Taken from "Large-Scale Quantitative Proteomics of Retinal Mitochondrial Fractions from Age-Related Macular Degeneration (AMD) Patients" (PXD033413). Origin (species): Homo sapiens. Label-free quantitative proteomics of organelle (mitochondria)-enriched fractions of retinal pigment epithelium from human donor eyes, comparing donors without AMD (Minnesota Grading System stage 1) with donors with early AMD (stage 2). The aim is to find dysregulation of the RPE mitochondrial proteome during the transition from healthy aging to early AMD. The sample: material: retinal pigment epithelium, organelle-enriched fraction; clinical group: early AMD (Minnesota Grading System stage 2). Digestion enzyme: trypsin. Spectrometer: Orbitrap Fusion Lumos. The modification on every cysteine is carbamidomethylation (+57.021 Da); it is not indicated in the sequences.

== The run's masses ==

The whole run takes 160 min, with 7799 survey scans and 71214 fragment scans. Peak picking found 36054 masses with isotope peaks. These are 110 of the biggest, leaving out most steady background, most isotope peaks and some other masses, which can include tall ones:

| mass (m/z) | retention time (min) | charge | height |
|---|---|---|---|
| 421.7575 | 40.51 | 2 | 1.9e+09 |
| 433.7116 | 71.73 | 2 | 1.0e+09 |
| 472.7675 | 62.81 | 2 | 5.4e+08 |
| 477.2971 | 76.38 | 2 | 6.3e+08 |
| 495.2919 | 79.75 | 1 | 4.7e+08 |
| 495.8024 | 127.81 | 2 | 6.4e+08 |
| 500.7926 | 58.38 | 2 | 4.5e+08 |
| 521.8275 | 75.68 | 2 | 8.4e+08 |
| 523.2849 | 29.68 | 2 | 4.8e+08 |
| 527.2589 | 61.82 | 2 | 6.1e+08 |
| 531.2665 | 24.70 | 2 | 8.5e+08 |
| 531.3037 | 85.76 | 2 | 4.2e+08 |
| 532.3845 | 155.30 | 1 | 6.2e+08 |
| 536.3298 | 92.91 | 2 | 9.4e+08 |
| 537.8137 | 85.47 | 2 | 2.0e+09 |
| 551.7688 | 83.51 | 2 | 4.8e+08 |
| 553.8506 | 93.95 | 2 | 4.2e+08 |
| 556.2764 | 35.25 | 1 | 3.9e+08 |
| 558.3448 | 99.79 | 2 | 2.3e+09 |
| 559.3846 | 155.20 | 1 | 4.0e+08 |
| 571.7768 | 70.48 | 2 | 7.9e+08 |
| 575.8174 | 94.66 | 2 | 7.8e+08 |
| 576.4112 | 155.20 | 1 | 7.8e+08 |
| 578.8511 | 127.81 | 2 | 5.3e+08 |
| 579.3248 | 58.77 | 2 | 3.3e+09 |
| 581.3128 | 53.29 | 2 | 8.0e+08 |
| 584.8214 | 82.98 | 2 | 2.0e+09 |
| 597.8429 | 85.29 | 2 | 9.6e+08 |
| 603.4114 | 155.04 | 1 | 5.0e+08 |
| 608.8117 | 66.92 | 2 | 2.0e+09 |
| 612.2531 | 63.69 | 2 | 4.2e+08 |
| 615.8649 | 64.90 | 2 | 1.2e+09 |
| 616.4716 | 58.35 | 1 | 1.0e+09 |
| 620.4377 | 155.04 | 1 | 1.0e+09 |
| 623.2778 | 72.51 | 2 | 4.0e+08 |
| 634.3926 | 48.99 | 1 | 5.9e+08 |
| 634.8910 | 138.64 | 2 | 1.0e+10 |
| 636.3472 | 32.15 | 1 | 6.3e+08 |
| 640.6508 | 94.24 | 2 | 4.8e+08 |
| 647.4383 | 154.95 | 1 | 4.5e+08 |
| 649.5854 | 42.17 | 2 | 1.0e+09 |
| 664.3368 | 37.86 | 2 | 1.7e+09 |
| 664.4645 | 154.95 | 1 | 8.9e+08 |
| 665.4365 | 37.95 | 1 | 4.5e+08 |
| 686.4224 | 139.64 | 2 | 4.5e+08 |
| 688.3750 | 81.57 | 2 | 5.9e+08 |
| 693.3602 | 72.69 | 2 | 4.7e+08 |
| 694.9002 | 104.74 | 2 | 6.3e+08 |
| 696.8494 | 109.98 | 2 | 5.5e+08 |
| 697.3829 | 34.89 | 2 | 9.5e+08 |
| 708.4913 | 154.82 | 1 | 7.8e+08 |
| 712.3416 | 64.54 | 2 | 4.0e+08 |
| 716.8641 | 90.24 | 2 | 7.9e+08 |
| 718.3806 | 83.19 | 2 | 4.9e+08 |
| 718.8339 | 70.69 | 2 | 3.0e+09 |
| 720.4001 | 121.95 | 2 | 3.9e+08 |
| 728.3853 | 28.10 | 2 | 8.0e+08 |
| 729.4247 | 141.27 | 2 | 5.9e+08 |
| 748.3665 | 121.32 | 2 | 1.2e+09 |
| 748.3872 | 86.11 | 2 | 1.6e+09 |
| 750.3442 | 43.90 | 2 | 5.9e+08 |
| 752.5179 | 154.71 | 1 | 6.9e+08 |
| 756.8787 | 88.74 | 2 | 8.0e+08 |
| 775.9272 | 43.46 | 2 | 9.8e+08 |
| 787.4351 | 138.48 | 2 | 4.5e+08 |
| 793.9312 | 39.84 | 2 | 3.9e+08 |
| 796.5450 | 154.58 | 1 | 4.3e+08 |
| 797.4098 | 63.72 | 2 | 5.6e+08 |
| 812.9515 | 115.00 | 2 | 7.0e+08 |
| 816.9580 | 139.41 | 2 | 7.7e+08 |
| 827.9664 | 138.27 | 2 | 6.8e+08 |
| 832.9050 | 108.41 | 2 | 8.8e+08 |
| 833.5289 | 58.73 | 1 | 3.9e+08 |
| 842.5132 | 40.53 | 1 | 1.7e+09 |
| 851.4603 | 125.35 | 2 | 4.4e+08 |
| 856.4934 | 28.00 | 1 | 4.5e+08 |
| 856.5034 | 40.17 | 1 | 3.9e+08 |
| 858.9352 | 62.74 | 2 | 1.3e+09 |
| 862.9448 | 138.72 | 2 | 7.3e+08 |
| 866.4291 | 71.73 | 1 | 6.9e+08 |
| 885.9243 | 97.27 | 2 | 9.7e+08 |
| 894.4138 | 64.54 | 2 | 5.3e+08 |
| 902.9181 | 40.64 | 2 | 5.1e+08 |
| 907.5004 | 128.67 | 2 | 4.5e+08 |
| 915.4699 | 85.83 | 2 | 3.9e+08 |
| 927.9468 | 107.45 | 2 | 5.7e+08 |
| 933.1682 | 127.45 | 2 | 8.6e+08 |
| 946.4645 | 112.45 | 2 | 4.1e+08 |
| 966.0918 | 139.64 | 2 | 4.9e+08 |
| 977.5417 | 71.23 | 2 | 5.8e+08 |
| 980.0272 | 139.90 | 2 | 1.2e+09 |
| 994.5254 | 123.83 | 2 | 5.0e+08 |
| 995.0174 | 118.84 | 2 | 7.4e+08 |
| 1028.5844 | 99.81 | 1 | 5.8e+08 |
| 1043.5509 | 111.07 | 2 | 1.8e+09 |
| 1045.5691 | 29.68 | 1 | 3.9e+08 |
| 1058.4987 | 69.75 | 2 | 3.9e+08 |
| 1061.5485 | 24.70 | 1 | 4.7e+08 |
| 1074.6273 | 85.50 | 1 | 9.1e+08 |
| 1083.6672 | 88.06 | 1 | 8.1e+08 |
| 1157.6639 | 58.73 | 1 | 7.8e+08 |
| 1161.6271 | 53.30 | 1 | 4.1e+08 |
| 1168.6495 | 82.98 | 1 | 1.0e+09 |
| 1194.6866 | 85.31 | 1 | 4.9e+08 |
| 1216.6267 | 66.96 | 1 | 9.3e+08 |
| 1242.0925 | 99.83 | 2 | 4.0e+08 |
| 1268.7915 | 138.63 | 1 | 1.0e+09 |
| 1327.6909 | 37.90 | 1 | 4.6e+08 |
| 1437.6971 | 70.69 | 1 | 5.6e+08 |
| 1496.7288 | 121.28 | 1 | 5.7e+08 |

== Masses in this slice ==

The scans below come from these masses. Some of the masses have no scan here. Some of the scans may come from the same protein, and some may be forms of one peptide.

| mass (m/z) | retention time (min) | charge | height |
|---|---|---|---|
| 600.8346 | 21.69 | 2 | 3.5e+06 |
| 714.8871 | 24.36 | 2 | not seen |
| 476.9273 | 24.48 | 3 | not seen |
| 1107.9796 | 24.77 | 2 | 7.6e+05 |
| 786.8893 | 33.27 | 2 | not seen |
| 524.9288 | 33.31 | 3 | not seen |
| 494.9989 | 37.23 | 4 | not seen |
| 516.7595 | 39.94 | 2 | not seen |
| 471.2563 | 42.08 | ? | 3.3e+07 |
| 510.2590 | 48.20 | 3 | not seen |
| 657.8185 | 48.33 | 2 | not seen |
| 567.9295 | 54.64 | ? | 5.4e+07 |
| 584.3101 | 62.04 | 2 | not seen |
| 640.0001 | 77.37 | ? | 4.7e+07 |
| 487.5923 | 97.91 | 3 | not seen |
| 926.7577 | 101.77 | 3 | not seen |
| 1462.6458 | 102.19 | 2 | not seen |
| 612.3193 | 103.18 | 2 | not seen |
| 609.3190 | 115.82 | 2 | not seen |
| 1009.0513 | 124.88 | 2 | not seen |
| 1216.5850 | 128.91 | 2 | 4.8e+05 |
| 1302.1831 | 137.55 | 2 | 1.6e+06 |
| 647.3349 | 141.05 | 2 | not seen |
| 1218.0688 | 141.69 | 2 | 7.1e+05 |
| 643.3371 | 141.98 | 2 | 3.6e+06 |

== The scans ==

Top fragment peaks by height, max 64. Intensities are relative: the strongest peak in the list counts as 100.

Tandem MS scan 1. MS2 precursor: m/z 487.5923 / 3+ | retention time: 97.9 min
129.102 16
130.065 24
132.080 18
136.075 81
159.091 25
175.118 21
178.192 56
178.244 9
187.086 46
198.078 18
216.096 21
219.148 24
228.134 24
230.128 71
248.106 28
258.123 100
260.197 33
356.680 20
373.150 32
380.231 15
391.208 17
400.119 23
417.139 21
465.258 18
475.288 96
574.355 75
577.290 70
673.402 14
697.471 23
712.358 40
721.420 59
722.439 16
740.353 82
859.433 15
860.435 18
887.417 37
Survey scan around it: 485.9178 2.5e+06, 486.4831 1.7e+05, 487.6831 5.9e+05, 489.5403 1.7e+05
Peak assignments: 260.197 y2 +LK, 475.288 y4 +SQ, 574.355 y5 +V, 721.420 y6 +F, 391.208 b3 +SRF, 577.290 b4 +W, 740.353 b5 +Y, 887.417 b6 +F, 129.102 y1-18, 712.358 a5, 216.096 internal-SQ, 136.075 imm. Y, 159.091 imm. W
Rank 1: SRFWYFVSQLK, 99%
Protein: Large ribosomal subunit protein eL20 (RPL18A, Q02543)

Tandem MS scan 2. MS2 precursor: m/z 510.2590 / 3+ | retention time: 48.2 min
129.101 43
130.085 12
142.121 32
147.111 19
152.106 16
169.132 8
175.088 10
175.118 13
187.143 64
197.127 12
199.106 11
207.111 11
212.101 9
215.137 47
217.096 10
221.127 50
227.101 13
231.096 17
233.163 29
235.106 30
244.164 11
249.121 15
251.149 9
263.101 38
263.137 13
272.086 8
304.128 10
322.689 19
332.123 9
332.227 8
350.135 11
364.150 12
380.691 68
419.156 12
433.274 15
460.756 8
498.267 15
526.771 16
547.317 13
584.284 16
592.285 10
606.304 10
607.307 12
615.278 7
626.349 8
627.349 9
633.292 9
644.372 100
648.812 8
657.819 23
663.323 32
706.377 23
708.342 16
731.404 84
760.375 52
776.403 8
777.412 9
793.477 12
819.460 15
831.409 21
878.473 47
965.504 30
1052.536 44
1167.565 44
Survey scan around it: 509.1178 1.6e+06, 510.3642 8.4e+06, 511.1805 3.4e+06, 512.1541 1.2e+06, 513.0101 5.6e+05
Peak assignments: 147.111 y1 +K, 332.227 y3 +GK, 433.274 y4 +T, 547.317 y5 +N, 644.372 y6 +P, 322.689 y6^2, 731.404 y7 +S, 878.473 y8 +F, 965.504 y9 +S, 1052.536 y10 +S, 526.771 y10^2, 1167.565 y11 +D, 584.284 y11^2, 657.819 y12^2 +F, 708.342 y13^2 +T, 215.137 b2 +LT, 129.101 y1-18, 130.085 y1-17, 627.349 y6-17, 648.812 y12-18^2, 197.127 b2-18, 633.292 b6-18, 187.143 a2, 207.111 internal-SF-28, 212.101 internal-PN, 217.096 internal-SF-18, 221.127 internal-TF-28, 235.106 internal-SF, 249.121 internal-TF, 263.101 internal-FD, 332.123 internal-FDS-18, 350.135 internal-FDS, 364.150 internal-TFD, 498.267 internal-PNTGK
Rank 1: LTFDSSFSPNTGKK, 99%
Protein: Non-selective voltage-gated ion channel VDAC1 (VDAC1, P21796)

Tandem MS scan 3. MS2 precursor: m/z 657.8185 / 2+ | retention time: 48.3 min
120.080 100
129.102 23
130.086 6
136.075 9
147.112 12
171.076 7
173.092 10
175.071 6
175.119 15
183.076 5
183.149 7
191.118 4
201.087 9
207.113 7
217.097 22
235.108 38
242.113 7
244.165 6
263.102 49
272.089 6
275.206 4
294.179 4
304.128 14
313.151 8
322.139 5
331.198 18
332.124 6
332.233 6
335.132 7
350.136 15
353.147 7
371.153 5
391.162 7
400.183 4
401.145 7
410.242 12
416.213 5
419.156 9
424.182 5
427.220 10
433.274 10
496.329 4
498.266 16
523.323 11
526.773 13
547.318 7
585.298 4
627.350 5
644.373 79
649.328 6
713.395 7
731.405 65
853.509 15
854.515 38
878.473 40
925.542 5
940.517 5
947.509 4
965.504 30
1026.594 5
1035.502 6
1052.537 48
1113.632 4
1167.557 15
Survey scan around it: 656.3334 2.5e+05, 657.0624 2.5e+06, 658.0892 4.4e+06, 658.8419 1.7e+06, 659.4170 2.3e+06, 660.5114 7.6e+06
Compared with scan 2, this peptide measures about 214.13 Da lighter. Shared peaks include scan 2's y5, y6, y7, y8, y9, y10, y10^2 and y11.
Peak assignments: 147.112 y1 +K, 275.206 y2 +K, 332.233 y3 +G, 433.274 y4 +T, 547.318 y5 +N, 644.373 y6 +P, 731.405 y7 +S, 878.473 y8 +F, 965.504 y9 +S, 1052.537 y10 +S, 526.773 y10^2, 1167.557 y11 +D, 263.102 b2 +FD, 350.136 b3 +S, 129.102 y1-18, 130.086 y1-17, 627.350 y6-17, 713.395 y7-18, 947.509 y9-18, 1035.502 y10-17, 332.124 b3-18, 419.156 b4-18, 235.108 a2, 322.139 a3, 175.071 internal-SS, 313.151 internal-PNT, 400.183 internal-SPNT, 498.266 internal-PNTGK, 120.080 imm. F
Rank 1: FDSSFSPNTGKK, 99%
Protein: Non-selective voltage-gated ion channel VDAC1 (VDAC1, P21796)

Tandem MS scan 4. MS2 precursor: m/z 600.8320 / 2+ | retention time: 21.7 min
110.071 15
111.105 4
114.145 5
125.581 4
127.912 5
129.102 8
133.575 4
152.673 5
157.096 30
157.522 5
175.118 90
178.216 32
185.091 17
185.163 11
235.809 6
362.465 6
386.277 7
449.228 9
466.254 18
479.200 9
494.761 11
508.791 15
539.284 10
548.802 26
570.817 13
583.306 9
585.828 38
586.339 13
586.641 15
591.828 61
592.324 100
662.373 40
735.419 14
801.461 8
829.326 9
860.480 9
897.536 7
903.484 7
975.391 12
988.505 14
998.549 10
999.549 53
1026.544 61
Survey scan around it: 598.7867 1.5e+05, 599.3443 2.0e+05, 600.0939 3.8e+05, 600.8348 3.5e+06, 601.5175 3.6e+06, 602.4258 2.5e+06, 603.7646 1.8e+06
Peak assignments: 175.118 y1 +R, 466.254 y4 +PGH, 662.373 y6 +PV, 508.791 y9^2 +PTR, 185.091 b2 +SP, 539.284 b5 +PTR, 735.419 b7 +PV, 1026.544 b10 +PGH, 449.228 y4-17, 801.461 y7-17, 998.549 y9-18, 999.549 y9-17, 548.802 y10-17^2, 157.096 a2, 591.828 precursor-18^2, 592.324 precursor-17^2, 110.071 imm. H
Rank 1: SPPTRPVPGHR, 90%
Protein: Protein sprouty homolog 1 (SPRY1, O43609)

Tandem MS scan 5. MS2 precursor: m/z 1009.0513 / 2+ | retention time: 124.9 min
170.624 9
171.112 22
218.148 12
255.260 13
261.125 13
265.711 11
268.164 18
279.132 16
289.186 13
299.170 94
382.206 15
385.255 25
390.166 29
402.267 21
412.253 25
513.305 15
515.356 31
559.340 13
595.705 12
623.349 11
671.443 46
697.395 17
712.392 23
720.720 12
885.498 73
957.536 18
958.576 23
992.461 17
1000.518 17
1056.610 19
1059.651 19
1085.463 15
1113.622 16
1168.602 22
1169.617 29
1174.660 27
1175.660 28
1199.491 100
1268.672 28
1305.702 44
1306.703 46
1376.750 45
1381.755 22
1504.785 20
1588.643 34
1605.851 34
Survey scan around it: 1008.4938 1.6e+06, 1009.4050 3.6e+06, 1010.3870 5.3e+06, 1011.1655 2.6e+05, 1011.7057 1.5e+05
Peak assignments: 218.148 y2 +AK, 289.186 y3 +A, 402.267 y4 +L, 515.356 y5 +L, 671.443 y7 +GV, 958.576 y10 +STV, 1059.651 y11 +T, 1174.660 y12 +D, 1305.702 y13 +M, 1376.750 y14 +A, 1504.785 y15 +Q, 1605.851 y16 +T, 171.112 b2 +AV, 299.170 b3 +Q, 412.253 b4 +L, 513.305 b5 +T, 712.392 b7 +QA, 623.349 b6-18, 1175.660 y12 M+1, 1306.703 y13 M+1
Rank 1: AVQLTQAMDTSTVGVLLAAK, 99%
Protein: Protein transport protein Sec31A (SEC31A, O94979)

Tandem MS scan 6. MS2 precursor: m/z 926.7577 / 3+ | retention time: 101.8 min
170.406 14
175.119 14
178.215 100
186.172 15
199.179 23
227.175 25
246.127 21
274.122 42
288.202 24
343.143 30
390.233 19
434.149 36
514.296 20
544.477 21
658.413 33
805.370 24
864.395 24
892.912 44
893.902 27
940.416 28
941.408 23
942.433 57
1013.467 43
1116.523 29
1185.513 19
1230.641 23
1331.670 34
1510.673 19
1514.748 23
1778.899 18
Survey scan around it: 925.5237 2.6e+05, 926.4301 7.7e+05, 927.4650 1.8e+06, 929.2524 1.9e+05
Peak assignments: 175.119 y1 +R, 288.202 y2 +I, 514.296 y4 +PE, 805.370 y6 +MC, 942.433 y7 +H, 1013.467 y8 +A, 864.395 y15^2, 892.912 y16^2 +G, 1116.523 y21^2, 274.122 b2 +IC, 434.149 b3 +C, 246.127 a2
Rank 1: ICCIGAGYVGGPTCSVIAHMCPEIR, 90%
Protein: UDP-glucose 6-dehydrogenase (UGDH, O60701)

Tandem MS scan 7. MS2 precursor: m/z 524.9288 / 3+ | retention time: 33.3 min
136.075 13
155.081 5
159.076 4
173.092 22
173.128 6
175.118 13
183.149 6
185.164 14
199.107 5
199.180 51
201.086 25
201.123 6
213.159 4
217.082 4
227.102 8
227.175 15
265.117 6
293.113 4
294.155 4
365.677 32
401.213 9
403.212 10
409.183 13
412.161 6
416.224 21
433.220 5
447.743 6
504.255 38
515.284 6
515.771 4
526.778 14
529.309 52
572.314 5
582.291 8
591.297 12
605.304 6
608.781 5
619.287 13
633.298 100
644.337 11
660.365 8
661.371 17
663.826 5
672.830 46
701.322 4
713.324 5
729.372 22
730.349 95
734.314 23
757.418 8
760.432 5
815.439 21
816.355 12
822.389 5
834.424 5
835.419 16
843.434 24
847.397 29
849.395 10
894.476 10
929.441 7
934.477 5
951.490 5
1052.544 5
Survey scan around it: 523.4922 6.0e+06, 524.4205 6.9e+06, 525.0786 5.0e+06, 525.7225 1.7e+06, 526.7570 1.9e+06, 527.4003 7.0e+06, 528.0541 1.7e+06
Peak assignments: 175.118 y1 +R, 433.220 b3 +RFE, 504.255 b4 +A, 633.298 b5 +E, 730.349 b6 +P, 365.677 b6^2, 843.434 b7 +L, 713.324 b6-17, 605.304 a5, 815.439 a7
Rank 1: RFEAEPLPENTNR, 99%
Protein: Phosphatidylinositol 4-kinase type 2-alpha (PI4K2A, Q9BTU6)
Apparently also in the isolation window: ILYEGTHLDPERK (3+, m/z 524.28): 227.175 b2, 529.309 y4, 644.337 y5, 757.418 y6, 894.476 y7, 1052.544 y9

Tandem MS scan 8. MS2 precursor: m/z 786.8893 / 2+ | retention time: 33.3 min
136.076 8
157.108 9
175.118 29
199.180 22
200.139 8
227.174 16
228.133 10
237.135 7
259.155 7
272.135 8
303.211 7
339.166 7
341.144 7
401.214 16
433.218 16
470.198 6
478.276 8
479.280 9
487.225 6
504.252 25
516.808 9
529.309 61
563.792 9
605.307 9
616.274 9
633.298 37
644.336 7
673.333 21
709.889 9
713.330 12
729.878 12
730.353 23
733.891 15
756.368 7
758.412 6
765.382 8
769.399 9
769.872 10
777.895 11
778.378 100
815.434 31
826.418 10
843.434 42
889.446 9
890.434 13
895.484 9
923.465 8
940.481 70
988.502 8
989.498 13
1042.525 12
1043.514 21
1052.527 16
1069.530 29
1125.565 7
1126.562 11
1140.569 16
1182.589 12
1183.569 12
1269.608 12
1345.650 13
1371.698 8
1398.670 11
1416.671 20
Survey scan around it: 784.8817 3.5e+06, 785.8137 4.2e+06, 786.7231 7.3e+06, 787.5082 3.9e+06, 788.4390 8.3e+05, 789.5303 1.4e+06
The same neutral mass as scan 7, at another charge and at about the same time. Recurring here: scan 7's b3, b4, b5, b6, b7 and y1.
Peak assignments: 175.118 y1 +R, 1140.569 y10, 1269.608 y11 +E, 1416.671 y12 +F, 433.218 b3 +RFE, 504.252 b4 +A, 633.298 b5 +E, 730.353 b6 +P, 843.434 b7 +L, 940.481 b8 +P, 1069.530 b9 +E, 1183.569 b10 +N, 1398.670 b12 +TN, 157.108 y1-18, 272.135 y2-17, 487.225 b4-17, 616.274 b5-17, 713.330 b6-17, 826.418 b7-17, 923.465 b8-17, 605.307 a5, 815.434 a7, 777.895 precursor-18^2, 778.378 precursor-17^2, 341.144 internal-PEN
Rank 1: RFEAEPLPENTNR, 99%
Protein: Phosphatidylinositol 4-kinase type 2-alpha (PI4K2A, Q9BTU6)

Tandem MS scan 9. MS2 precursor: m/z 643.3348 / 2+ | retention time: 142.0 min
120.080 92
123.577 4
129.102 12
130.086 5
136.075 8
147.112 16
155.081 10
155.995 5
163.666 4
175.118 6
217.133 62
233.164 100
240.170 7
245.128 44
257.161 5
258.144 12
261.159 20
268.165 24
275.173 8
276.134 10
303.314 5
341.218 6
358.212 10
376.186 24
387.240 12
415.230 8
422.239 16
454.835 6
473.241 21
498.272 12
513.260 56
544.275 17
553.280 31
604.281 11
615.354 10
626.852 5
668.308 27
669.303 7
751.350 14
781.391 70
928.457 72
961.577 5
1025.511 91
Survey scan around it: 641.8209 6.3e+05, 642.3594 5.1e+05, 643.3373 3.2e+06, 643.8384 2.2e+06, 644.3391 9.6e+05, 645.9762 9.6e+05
Peak assignments: 147.112 y1 +K, 275.173 y2 +Q, 422.239 y3 +F, 553.280 y4 +M, 668.308 y5 +D, 781.391 y6 +L, 928.457 y7 +F, 1025.511 y8 +P, 513.260 y8^2, 261.159 b2 +FL, 358.212 b3 +P, 129.102 y1-18, 130.086 y1-17, 257.161 y2-18, 258.144 y2-17, 233.164 a2, 217.133 internal-PF-28, 245.128 internal-PF, 276.134 internal-FQ, 376.186 internal-FLD, 473.241 internal-PFLD, 604.281 internal-PFLDM, 751.350 internal-PFLDMF, 120.080 imm. F
Rank 1: FLPFLDMFQK, 99%
Protein: VPS35 endosomal protein-sorting factor-like (VPS35L, Q7Z3J2)

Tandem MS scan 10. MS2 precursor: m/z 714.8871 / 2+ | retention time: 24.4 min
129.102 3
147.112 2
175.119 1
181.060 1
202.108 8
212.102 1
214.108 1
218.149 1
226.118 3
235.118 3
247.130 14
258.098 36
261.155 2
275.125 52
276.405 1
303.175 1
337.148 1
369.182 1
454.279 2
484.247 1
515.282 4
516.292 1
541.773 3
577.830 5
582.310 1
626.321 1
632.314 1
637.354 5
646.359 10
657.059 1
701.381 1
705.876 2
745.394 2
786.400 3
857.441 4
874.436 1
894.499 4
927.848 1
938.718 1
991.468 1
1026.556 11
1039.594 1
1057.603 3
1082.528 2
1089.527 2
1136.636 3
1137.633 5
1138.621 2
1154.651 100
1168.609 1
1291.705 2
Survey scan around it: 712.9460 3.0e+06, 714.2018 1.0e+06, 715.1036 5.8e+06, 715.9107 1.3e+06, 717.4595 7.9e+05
Peak assignments: 147.112 y1 +K, 261.155 y3 +GG, 701.381 y7, 1057.603 y10 +SIR, 1154.651 y11 +P, 577.830 y11^2, 1291.705 y12 +H, 646.359 y12^2, 275.125 b2 +HH, 129.102 y1-18, 1136.636 y11-18, 1137.633 y11-17, 637.354 y12-18^2, 247.130 a2, 705.876 precursor-18^2, 235.118 internal-HP, 454.279 internal-PSIR
Rank 1: HHPSIRPTLEGGK, 99%
Protein: Electron transfer flavoprotein-ubiquinone oxidoreductase, mitochondrial (ETFDH, Q16134)

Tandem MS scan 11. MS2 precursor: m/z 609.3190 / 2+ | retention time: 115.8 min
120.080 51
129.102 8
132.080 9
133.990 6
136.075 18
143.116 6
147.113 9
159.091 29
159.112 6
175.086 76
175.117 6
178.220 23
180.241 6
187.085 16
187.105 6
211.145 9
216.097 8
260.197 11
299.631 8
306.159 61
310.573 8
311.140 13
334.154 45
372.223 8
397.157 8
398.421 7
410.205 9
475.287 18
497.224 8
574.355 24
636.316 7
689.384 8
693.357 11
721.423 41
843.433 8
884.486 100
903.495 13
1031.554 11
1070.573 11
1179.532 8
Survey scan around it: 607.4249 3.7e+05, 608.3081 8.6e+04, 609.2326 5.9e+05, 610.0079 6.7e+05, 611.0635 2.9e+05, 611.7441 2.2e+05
Compared with scan 1, the neutral mass is about 243.13 Da lighter. Recurring here: scan 1's y2, y4, y5 and y6. Moved by the same mass: that scan's b4 to 334.154 (b2 here).
Peak assignments: 147.113 y1 +K, 260.197 y2 +L, 475.287 y4 +SQ, 574.355 y5 +V, 721.423 y6 +F, 884.486 y7 +Y, 1070.573 y8 +W, 334.154 b2 +FW, 129.102 y1-18, 306.159 a2, 159.112 internal-VS-28, 187.105 internal-VS, 216.097 internal-SQ, 311.140 internal-YF, 410.205 internal-YFV, 120.080 imm. F, 136.075 imm. Y, 159.091 imm. W
Rank 1: FWYFVSQLK, 99%
Protein: Large ribosomal subunit protein eL20 (RPL18A, Q02543)

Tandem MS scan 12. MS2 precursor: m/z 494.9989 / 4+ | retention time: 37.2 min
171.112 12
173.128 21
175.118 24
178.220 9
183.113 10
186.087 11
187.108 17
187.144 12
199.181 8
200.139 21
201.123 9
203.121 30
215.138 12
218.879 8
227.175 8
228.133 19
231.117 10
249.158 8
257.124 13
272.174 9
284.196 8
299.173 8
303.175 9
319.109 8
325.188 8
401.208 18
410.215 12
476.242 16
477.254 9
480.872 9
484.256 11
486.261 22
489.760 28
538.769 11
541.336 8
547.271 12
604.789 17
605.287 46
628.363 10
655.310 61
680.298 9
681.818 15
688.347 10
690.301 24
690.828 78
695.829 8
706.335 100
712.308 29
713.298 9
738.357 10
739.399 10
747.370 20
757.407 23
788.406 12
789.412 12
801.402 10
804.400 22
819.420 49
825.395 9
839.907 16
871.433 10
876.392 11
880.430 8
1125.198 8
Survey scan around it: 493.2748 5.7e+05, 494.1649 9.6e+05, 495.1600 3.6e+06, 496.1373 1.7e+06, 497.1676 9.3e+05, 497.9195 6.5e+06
Peak assignments: 175.118 y1 +R, 303.175 y3 +AG, 489.760 y8^2, 547.271 y9^2 +D, 604.789 y10^2 +D, 655.310 y11^2 +T, 690.828 y12^2 +A, 747.370 y13^2 +I, 804.400 y14^2 +N, 839.907 y15^2 +A, 228.133 b2 +IN, 299.173 b3 +A, 484.256 b5 +AN, 538.769 y9-17^2, 681.818 y12-18^2, 738.357 y13-18^2, 200.139 a2, 257.124 internal-NAA
Rank 1: INAANIATDDERDKFAGR, 99%
Protein: Sodium/potassium-transporting ATPase subunit beta-2 (ATP1B2, P14415)

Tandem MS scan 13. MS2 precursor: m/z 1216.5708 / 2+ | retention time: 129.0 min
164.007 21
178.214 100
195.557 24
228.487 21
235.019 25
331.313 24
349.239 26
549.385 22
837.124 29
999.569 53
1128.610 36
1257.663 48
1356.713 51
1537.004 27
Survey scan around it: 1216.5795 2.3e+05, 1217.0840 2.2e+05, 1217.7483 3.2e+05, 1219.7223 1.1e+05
Peak assignments: 999.569 y9, 1128.610 y10 +E, 1257.663 y11 +E, 1356.713 y12 +V
Rank 1: (+42.01)-MEPNDSTSTAVEEPDSLEVLVK, 60%
Protein: Large proline-rich protein BAG6 (BAG6, P46379), if the peptide is right

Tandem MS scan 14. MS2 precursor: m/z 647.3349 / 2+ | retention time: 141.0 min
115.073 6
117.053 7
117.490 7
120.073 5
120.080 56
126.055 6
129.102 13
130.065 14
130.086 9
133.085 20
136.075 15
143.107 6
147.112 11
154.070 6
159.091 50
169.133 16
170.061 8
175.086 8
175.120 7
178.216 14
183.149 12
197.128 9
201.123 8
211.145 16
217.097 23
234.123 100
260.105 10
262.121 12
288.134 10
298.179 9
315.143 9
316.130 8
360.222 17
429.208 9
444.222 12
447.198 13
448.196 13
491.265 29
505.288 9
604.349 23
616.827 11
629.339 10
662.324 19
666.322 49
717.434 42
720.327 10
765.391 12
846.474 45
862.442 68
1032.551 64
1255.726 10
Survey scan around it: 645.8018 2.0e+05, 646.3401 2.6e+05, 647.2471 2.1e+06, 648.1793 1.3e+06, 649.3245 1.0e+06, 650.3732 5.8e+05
Peak assignments: 147.112 y1 +K, 360.222 y3 +NV, 491.265 y4 +M, 604.349 y5 +L, 717.434 y6 +L, 846.474 y7 +E, 1032.551 y8 +W, 262.121 b2 +NF, 448.196 b3 +W, 129.102 y1-18, 130.086 y1-17, 234.123 a2, 288.134 internal-WE-28, 316.130 internal-WE, 120.080 imm. F, 159.091 imm. W
Rank 1: NFWELLMNVK, 99%
Protein: Integral membrane protein 2C (ITM2C, Q9NQX7)

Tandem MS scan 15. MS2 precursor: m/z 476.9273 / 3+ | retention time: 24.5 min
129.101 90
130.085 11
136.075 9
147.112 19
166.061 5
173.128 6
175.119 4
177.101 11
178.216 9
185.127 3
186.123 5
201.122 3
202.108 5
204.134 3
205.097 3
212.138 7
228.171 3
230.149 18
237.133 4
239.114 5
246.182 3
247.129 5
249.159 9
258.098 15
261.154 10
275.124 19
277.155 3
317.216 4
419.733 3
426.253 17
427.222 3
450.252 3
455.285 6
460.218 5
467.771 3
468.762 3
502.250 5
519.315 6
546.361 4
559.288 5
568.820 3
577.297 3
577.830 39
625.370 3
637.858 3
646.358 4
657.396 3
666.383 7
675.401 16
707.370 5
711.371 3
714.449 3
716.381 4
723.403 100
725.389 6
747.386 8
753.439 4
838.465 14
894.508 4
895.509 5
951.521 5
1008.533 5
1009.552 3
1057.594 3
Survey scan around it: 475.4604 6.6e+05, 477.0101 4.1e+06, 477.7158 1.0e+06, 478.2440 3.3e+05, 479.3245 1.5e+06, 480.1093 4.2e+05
Same neutral mass as scan 10, in a different charge state and at about the same time. Recurring here: that scan's b2, y1, y3, y10, y11^2 and y12^2.
Peak assignments: 147.112 y1 +K, 204.134 y2 +G, 261.154 y3 +G, 1057.594 y10, 577.830 y11^2 +P, 646.358 y12^2 +H, 275.124 b2 +HH, 129.101 y1-18, 130.085 y1-17, 186.123 y2-18, 568.820 y11-18^2, 711.371 b6-17, 247.129 a2
Rank 1: HHPSIRPTLEGGK, 99%
Protein: Electron transfer flavoprotein-ubiquinone oxidoreductase, mitochondrial (ETFDH, Q16134)
Apparently also in the isolation window: TKGFTTAVK (2+, m/z 476.78): 230.149 b2, 246.182 y2, 317.216 y3, 519.315 y5, 666.383 y6, 707.370 b7, 723.403 y7

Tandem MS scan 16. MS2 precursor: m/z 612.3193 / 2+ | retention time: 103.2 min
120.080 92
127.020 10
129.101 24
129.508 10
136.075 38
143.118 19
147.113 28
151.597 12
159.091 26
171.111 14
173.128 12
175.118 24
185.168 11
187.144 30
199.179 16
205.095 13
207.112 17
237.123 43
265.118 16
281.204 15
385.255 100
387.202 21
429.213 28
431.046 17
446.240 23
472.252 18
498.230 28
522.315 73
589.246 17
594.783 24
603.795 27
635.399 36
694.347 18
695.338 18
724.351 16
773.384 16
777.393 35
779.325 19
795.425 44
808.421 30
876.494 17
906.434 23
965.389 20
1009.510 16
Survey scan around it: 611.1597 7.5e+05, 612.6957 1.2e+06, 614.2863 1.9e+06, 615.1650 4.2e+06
Peak assignments: 175.118 y1 +R, 385.255 y3 +PL, 522.315 y4 +H, 635.399 y5 +I, 795.425 y6 +C, 429.213 b4, 589.246 b5 +C, 265.118 b3-17, 120.080 imm. F
Rank 1: (-17.03)-QGIFCIHPLR, 99%
Protein: Polyamine-transporting ATPase 13A2 (ATP13A2, Q9NQ11)

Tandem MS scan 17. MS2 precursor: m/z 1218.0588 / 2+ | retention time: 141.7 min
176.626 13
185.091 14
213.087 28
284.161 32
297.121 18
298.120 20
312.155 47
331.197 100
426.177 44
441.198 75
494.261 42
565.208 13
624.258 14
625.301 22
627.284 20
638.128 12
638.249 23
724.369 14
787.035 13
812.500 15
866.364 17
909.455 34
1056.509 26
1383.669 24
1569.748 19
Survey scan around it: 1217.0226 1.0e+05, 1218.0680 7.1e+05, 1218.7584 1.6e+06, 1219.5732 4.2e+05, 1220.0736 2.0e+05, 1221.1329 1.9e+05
Peak assignments: 331.197 y3 +PSK, 494.261 y4 +Y, 625.301 y5 +M, 724.369 y6 +V, 909.455 y9 +GGA, 1056.509 y10 +F, 1383.669 y13 +AQQ, 1569.748 y14 +W, 298.120 b2 +(-17.03)-QW, 426.177 b3 +Q, 638.249 b5 +PD, 866.364 b7 +VE, 185.091 internal-PS, 213.087 internal-PD, 312.155 internal-PDV, 441.198 internal-PDVE
Rank 1: (-17.03)-QWQPDVEWAQQFGGAVMYPSK, 99%
Protein: NADH dehydrogenase [ubiquinone] iron-sulfur protein 2, mitochondrial (NDUFS2, O75306)

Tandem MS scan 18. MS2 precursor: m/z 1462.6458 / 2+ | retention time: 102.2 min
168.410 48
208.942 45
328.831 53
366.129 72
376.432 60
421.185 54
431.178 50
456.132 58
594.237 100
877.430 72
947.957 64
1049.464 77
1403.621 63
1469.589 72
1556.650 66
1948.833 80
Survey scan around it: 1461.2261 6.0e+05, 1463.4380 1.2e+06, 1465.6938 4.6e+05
Peak assignments: 877.430 y8, 1049.464 y10 +GD, 1556.650 y15, 366.129 b3 +YSD, 594.237 b5 +VE, 431.178 internal-SDVE
Rank 1: YSDVEVPASVTGYSFASDGDSGTCSPLR, 60%
Protein: Alpha-adducin (ADD1, P35611), if the peptide is right

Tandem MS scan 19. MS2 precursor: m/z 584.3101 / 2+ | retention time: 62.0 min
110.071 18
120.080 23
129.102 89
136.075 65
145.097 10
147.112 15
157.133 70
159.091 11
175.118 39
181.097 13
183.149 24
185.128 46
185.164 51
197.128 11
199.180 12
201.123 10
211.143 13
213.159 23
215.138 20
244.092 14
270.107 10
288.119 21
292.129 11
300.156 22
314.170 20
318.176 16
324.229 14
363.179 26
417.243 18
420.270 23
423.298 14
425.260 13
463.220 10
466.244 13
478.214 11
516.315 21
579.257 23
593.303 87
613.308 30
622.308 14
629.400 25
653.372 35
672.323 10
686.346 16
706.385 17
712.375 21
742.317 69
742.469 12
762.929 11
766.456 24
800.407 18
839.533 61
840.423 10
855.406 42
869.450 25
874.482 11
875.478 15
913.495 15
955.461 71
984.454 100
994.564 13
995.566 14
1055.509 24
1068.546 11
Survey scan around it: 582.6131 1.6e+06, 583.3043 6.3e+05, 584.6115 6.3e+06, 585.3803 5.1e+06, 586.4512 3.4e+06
Peak assignments: 175.118 y1 +R, 466.244 y3 +YQ, 613.308 y4 +F, 712.375 y5 +V, 955.461 y7 +DQ, 1068.546 y8 +L, 213.159 b2 +VL, 185.164 a2, 120.080 imm. F, 136.075 imm. Y
Rank 1: VLDQVFYQR, 99%
Protein: Rho guanine nucleotide exchange factor 12 (ARHGEF12, Q9NZN5)
Apparently also in the isolation window: AIEIYTDMGR (2+, m/z 584.79): 185.128 b2, 314.170 b3, 363.179 y3, 579.257 y5, 742.317 y6, 855.406 y7

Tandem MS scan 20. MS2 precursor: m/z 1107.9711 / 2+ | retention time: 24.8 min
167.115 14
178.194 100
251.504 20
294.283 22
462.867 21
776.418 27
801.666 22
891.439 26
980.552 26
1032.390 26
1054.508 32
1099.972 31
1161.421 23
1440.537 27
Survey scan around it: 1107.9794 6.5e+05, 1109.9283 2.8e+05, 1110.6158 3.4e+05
Peak assignments: 776.418 y7, 891.439 y8 +D, 1054.508 y9 +Y, 1032.390 b8, 1161.421 b9 +E
Rank 1: KEEEEEEEEYDEGSN(+0.98)LKK, 50%
Protein: Malectin (MLEC, Q14165), if the peptide is right

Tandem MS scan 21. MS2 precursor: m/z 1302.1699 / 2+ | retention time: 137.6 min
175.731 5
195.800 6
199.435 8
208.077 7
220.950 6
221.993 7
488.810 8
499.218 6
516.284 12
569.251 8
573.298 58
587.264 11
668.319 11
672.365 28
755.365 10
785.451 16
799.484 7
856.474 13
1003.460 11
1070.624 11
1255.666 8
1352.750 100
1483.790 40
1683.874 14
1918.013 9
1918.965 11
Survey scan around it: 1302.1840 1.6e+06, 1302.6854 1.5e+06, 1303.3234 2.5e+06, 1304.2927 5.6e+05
Peak assignments: 516.284 y6, 573.298 y7 +G, 672.365 y8 +V, 785.451 y9 +L, 856.474 y10 +A, 1070.624 y12 +TL, 1352.750 y15 +PGQ, 1483.790 y16 +M, 1918.013 y20, 587.264 b5, 569.251 b5-18, 668.319 b6-18, 755.365 b7-18, 1003.460 b9-18
Rank 1: ETLQDVSFTVMPGQTLALVGPSGAGK, 90%
Protein: ATP-binding cassette sub-family B member 6 (ABCB6, Q9NP58)

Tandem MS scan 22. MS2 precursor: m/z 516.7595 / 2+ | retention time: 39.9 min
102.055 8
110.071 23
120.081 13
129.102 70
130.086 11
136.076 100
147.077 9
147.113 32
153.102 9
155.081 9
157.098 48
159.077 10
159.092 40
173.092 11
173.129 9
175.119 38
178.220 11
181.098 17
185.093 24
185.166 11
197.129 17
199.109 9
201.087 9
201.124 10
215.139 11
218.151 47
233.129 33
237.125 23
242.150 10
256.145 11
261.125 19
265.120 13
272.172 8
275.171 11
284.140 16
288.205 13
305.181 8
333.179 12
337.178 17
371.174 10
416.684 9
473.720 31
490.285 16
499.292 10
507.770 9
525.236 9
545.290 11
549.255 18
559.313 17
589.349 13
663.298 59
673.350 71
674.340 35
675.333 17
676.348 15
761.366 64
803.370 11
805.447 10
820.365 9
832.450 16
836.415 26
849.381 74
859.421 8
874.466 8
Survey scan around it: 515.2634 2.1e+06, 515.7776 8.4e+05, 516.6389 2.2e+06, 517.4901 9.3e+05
Peak assignments: 175.119 y1 +R, 272.172 y2 +P, 545.290 y4 +CL, 674.340 y5 +E, 761.366 y6 +S, 159.077 b2 +TG, 102.055 imm. E
Rank 1: TGISECLPR, 90%
Protein: VPS35 endosomal protein-sorting factor-like (VPS35L, Q7Z3J2)

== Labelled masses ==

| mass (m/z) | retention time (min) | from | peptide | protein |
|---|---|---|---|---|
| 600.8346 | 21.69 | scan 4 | SPPTRPVPGHR | SPRY1 |
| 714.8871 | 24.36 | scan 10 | HHPSIRPTLEGGK | ETFDH |
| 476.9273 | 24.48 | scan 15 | HHPSIRPTLEGGK | ETFDH |
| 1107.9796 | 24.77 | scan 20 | KEEEEEEEEYDEGSN(+0.98)LKK (uncertain) | MLEC, if the peptide is right |
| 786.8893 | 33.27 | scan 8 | RFEAEPLPENTNR | PI4K2A |
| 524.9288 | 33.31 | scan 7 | RFEAEPLPENTNR | PI4K2A |
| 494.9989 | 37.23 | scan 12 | INAANIATDDERDKFAGR | ATP1B2 |
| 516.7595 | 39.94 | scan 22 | TGISECLPR | VPS35L |
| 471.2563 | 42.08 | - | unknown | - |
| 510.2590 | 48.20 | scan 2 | LTFDSSFSPNTGKK | VDAC1 |
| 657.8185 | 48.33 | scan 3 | FDSSFSPNTGKK | VDAC1 |
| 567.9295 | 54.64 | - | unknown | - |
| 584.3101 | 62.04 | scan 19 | VLDQVFYQR | ARHGEF12 |
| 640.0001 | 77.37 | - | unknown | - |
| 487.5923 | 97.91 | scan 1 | SRFWYFVSQLK | RPL18A |
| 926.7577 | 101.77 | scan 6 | ICCIGAGYVGGPTCSVIAHMCPEIR | UGDH |
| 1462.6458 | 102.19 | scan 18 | YSDVEVPASVTGYSFASDGDSGTCSPLR (uncertain) | ADD1, if the peptide is right |
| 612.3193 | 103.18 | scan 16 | (-17.03)-QGIFCIHPLR | ATP13A2 |
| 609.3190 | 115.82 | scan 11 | FWYFVSQLK | RPL18A |
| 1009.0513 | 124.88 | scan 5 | AVQLTQAMDTSTVGVLLAAK | SEC31A |
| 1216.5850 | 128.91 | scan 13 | (+42.01)-MEPNDSTSTAVEEPDSLEVLVK (uncertain) | BAG6, if the peptide is right |
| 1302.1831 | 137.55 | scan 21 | ETLQDVSFTVMPGQTLALVGPSGAGK | ABCB6 |
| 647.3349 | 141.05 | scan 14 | NFWELLMNVK | ITM2C |
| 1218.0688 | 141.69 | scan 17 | (-17.03)-QWQPDVEWAQQFGGAVMYPSK | NDUFS2 |
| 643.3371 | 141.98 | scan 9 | FLPFLDMFQK | VPS35L |

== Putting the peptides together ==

- Scans 1 and 11: 2 peptides of Large ribosomal subunit protein eL20 (RPL18A, Q02543). These scans cover residues 42-52 of its 176 residues.
- Scans 2 and 3: 2 peptides of Non-selective voltage-gated ion channel VDAC1 (VDAC1, P21796). These scans cover residues 97-110 of its 283 residues.
- Scans 9 and 22: 2 peptides of VPS35 endosomal protein-sorting factor-like (VPS35L, Q7Z3J2). These scans cover residues 310-318 and 569-578 of its 963 residues.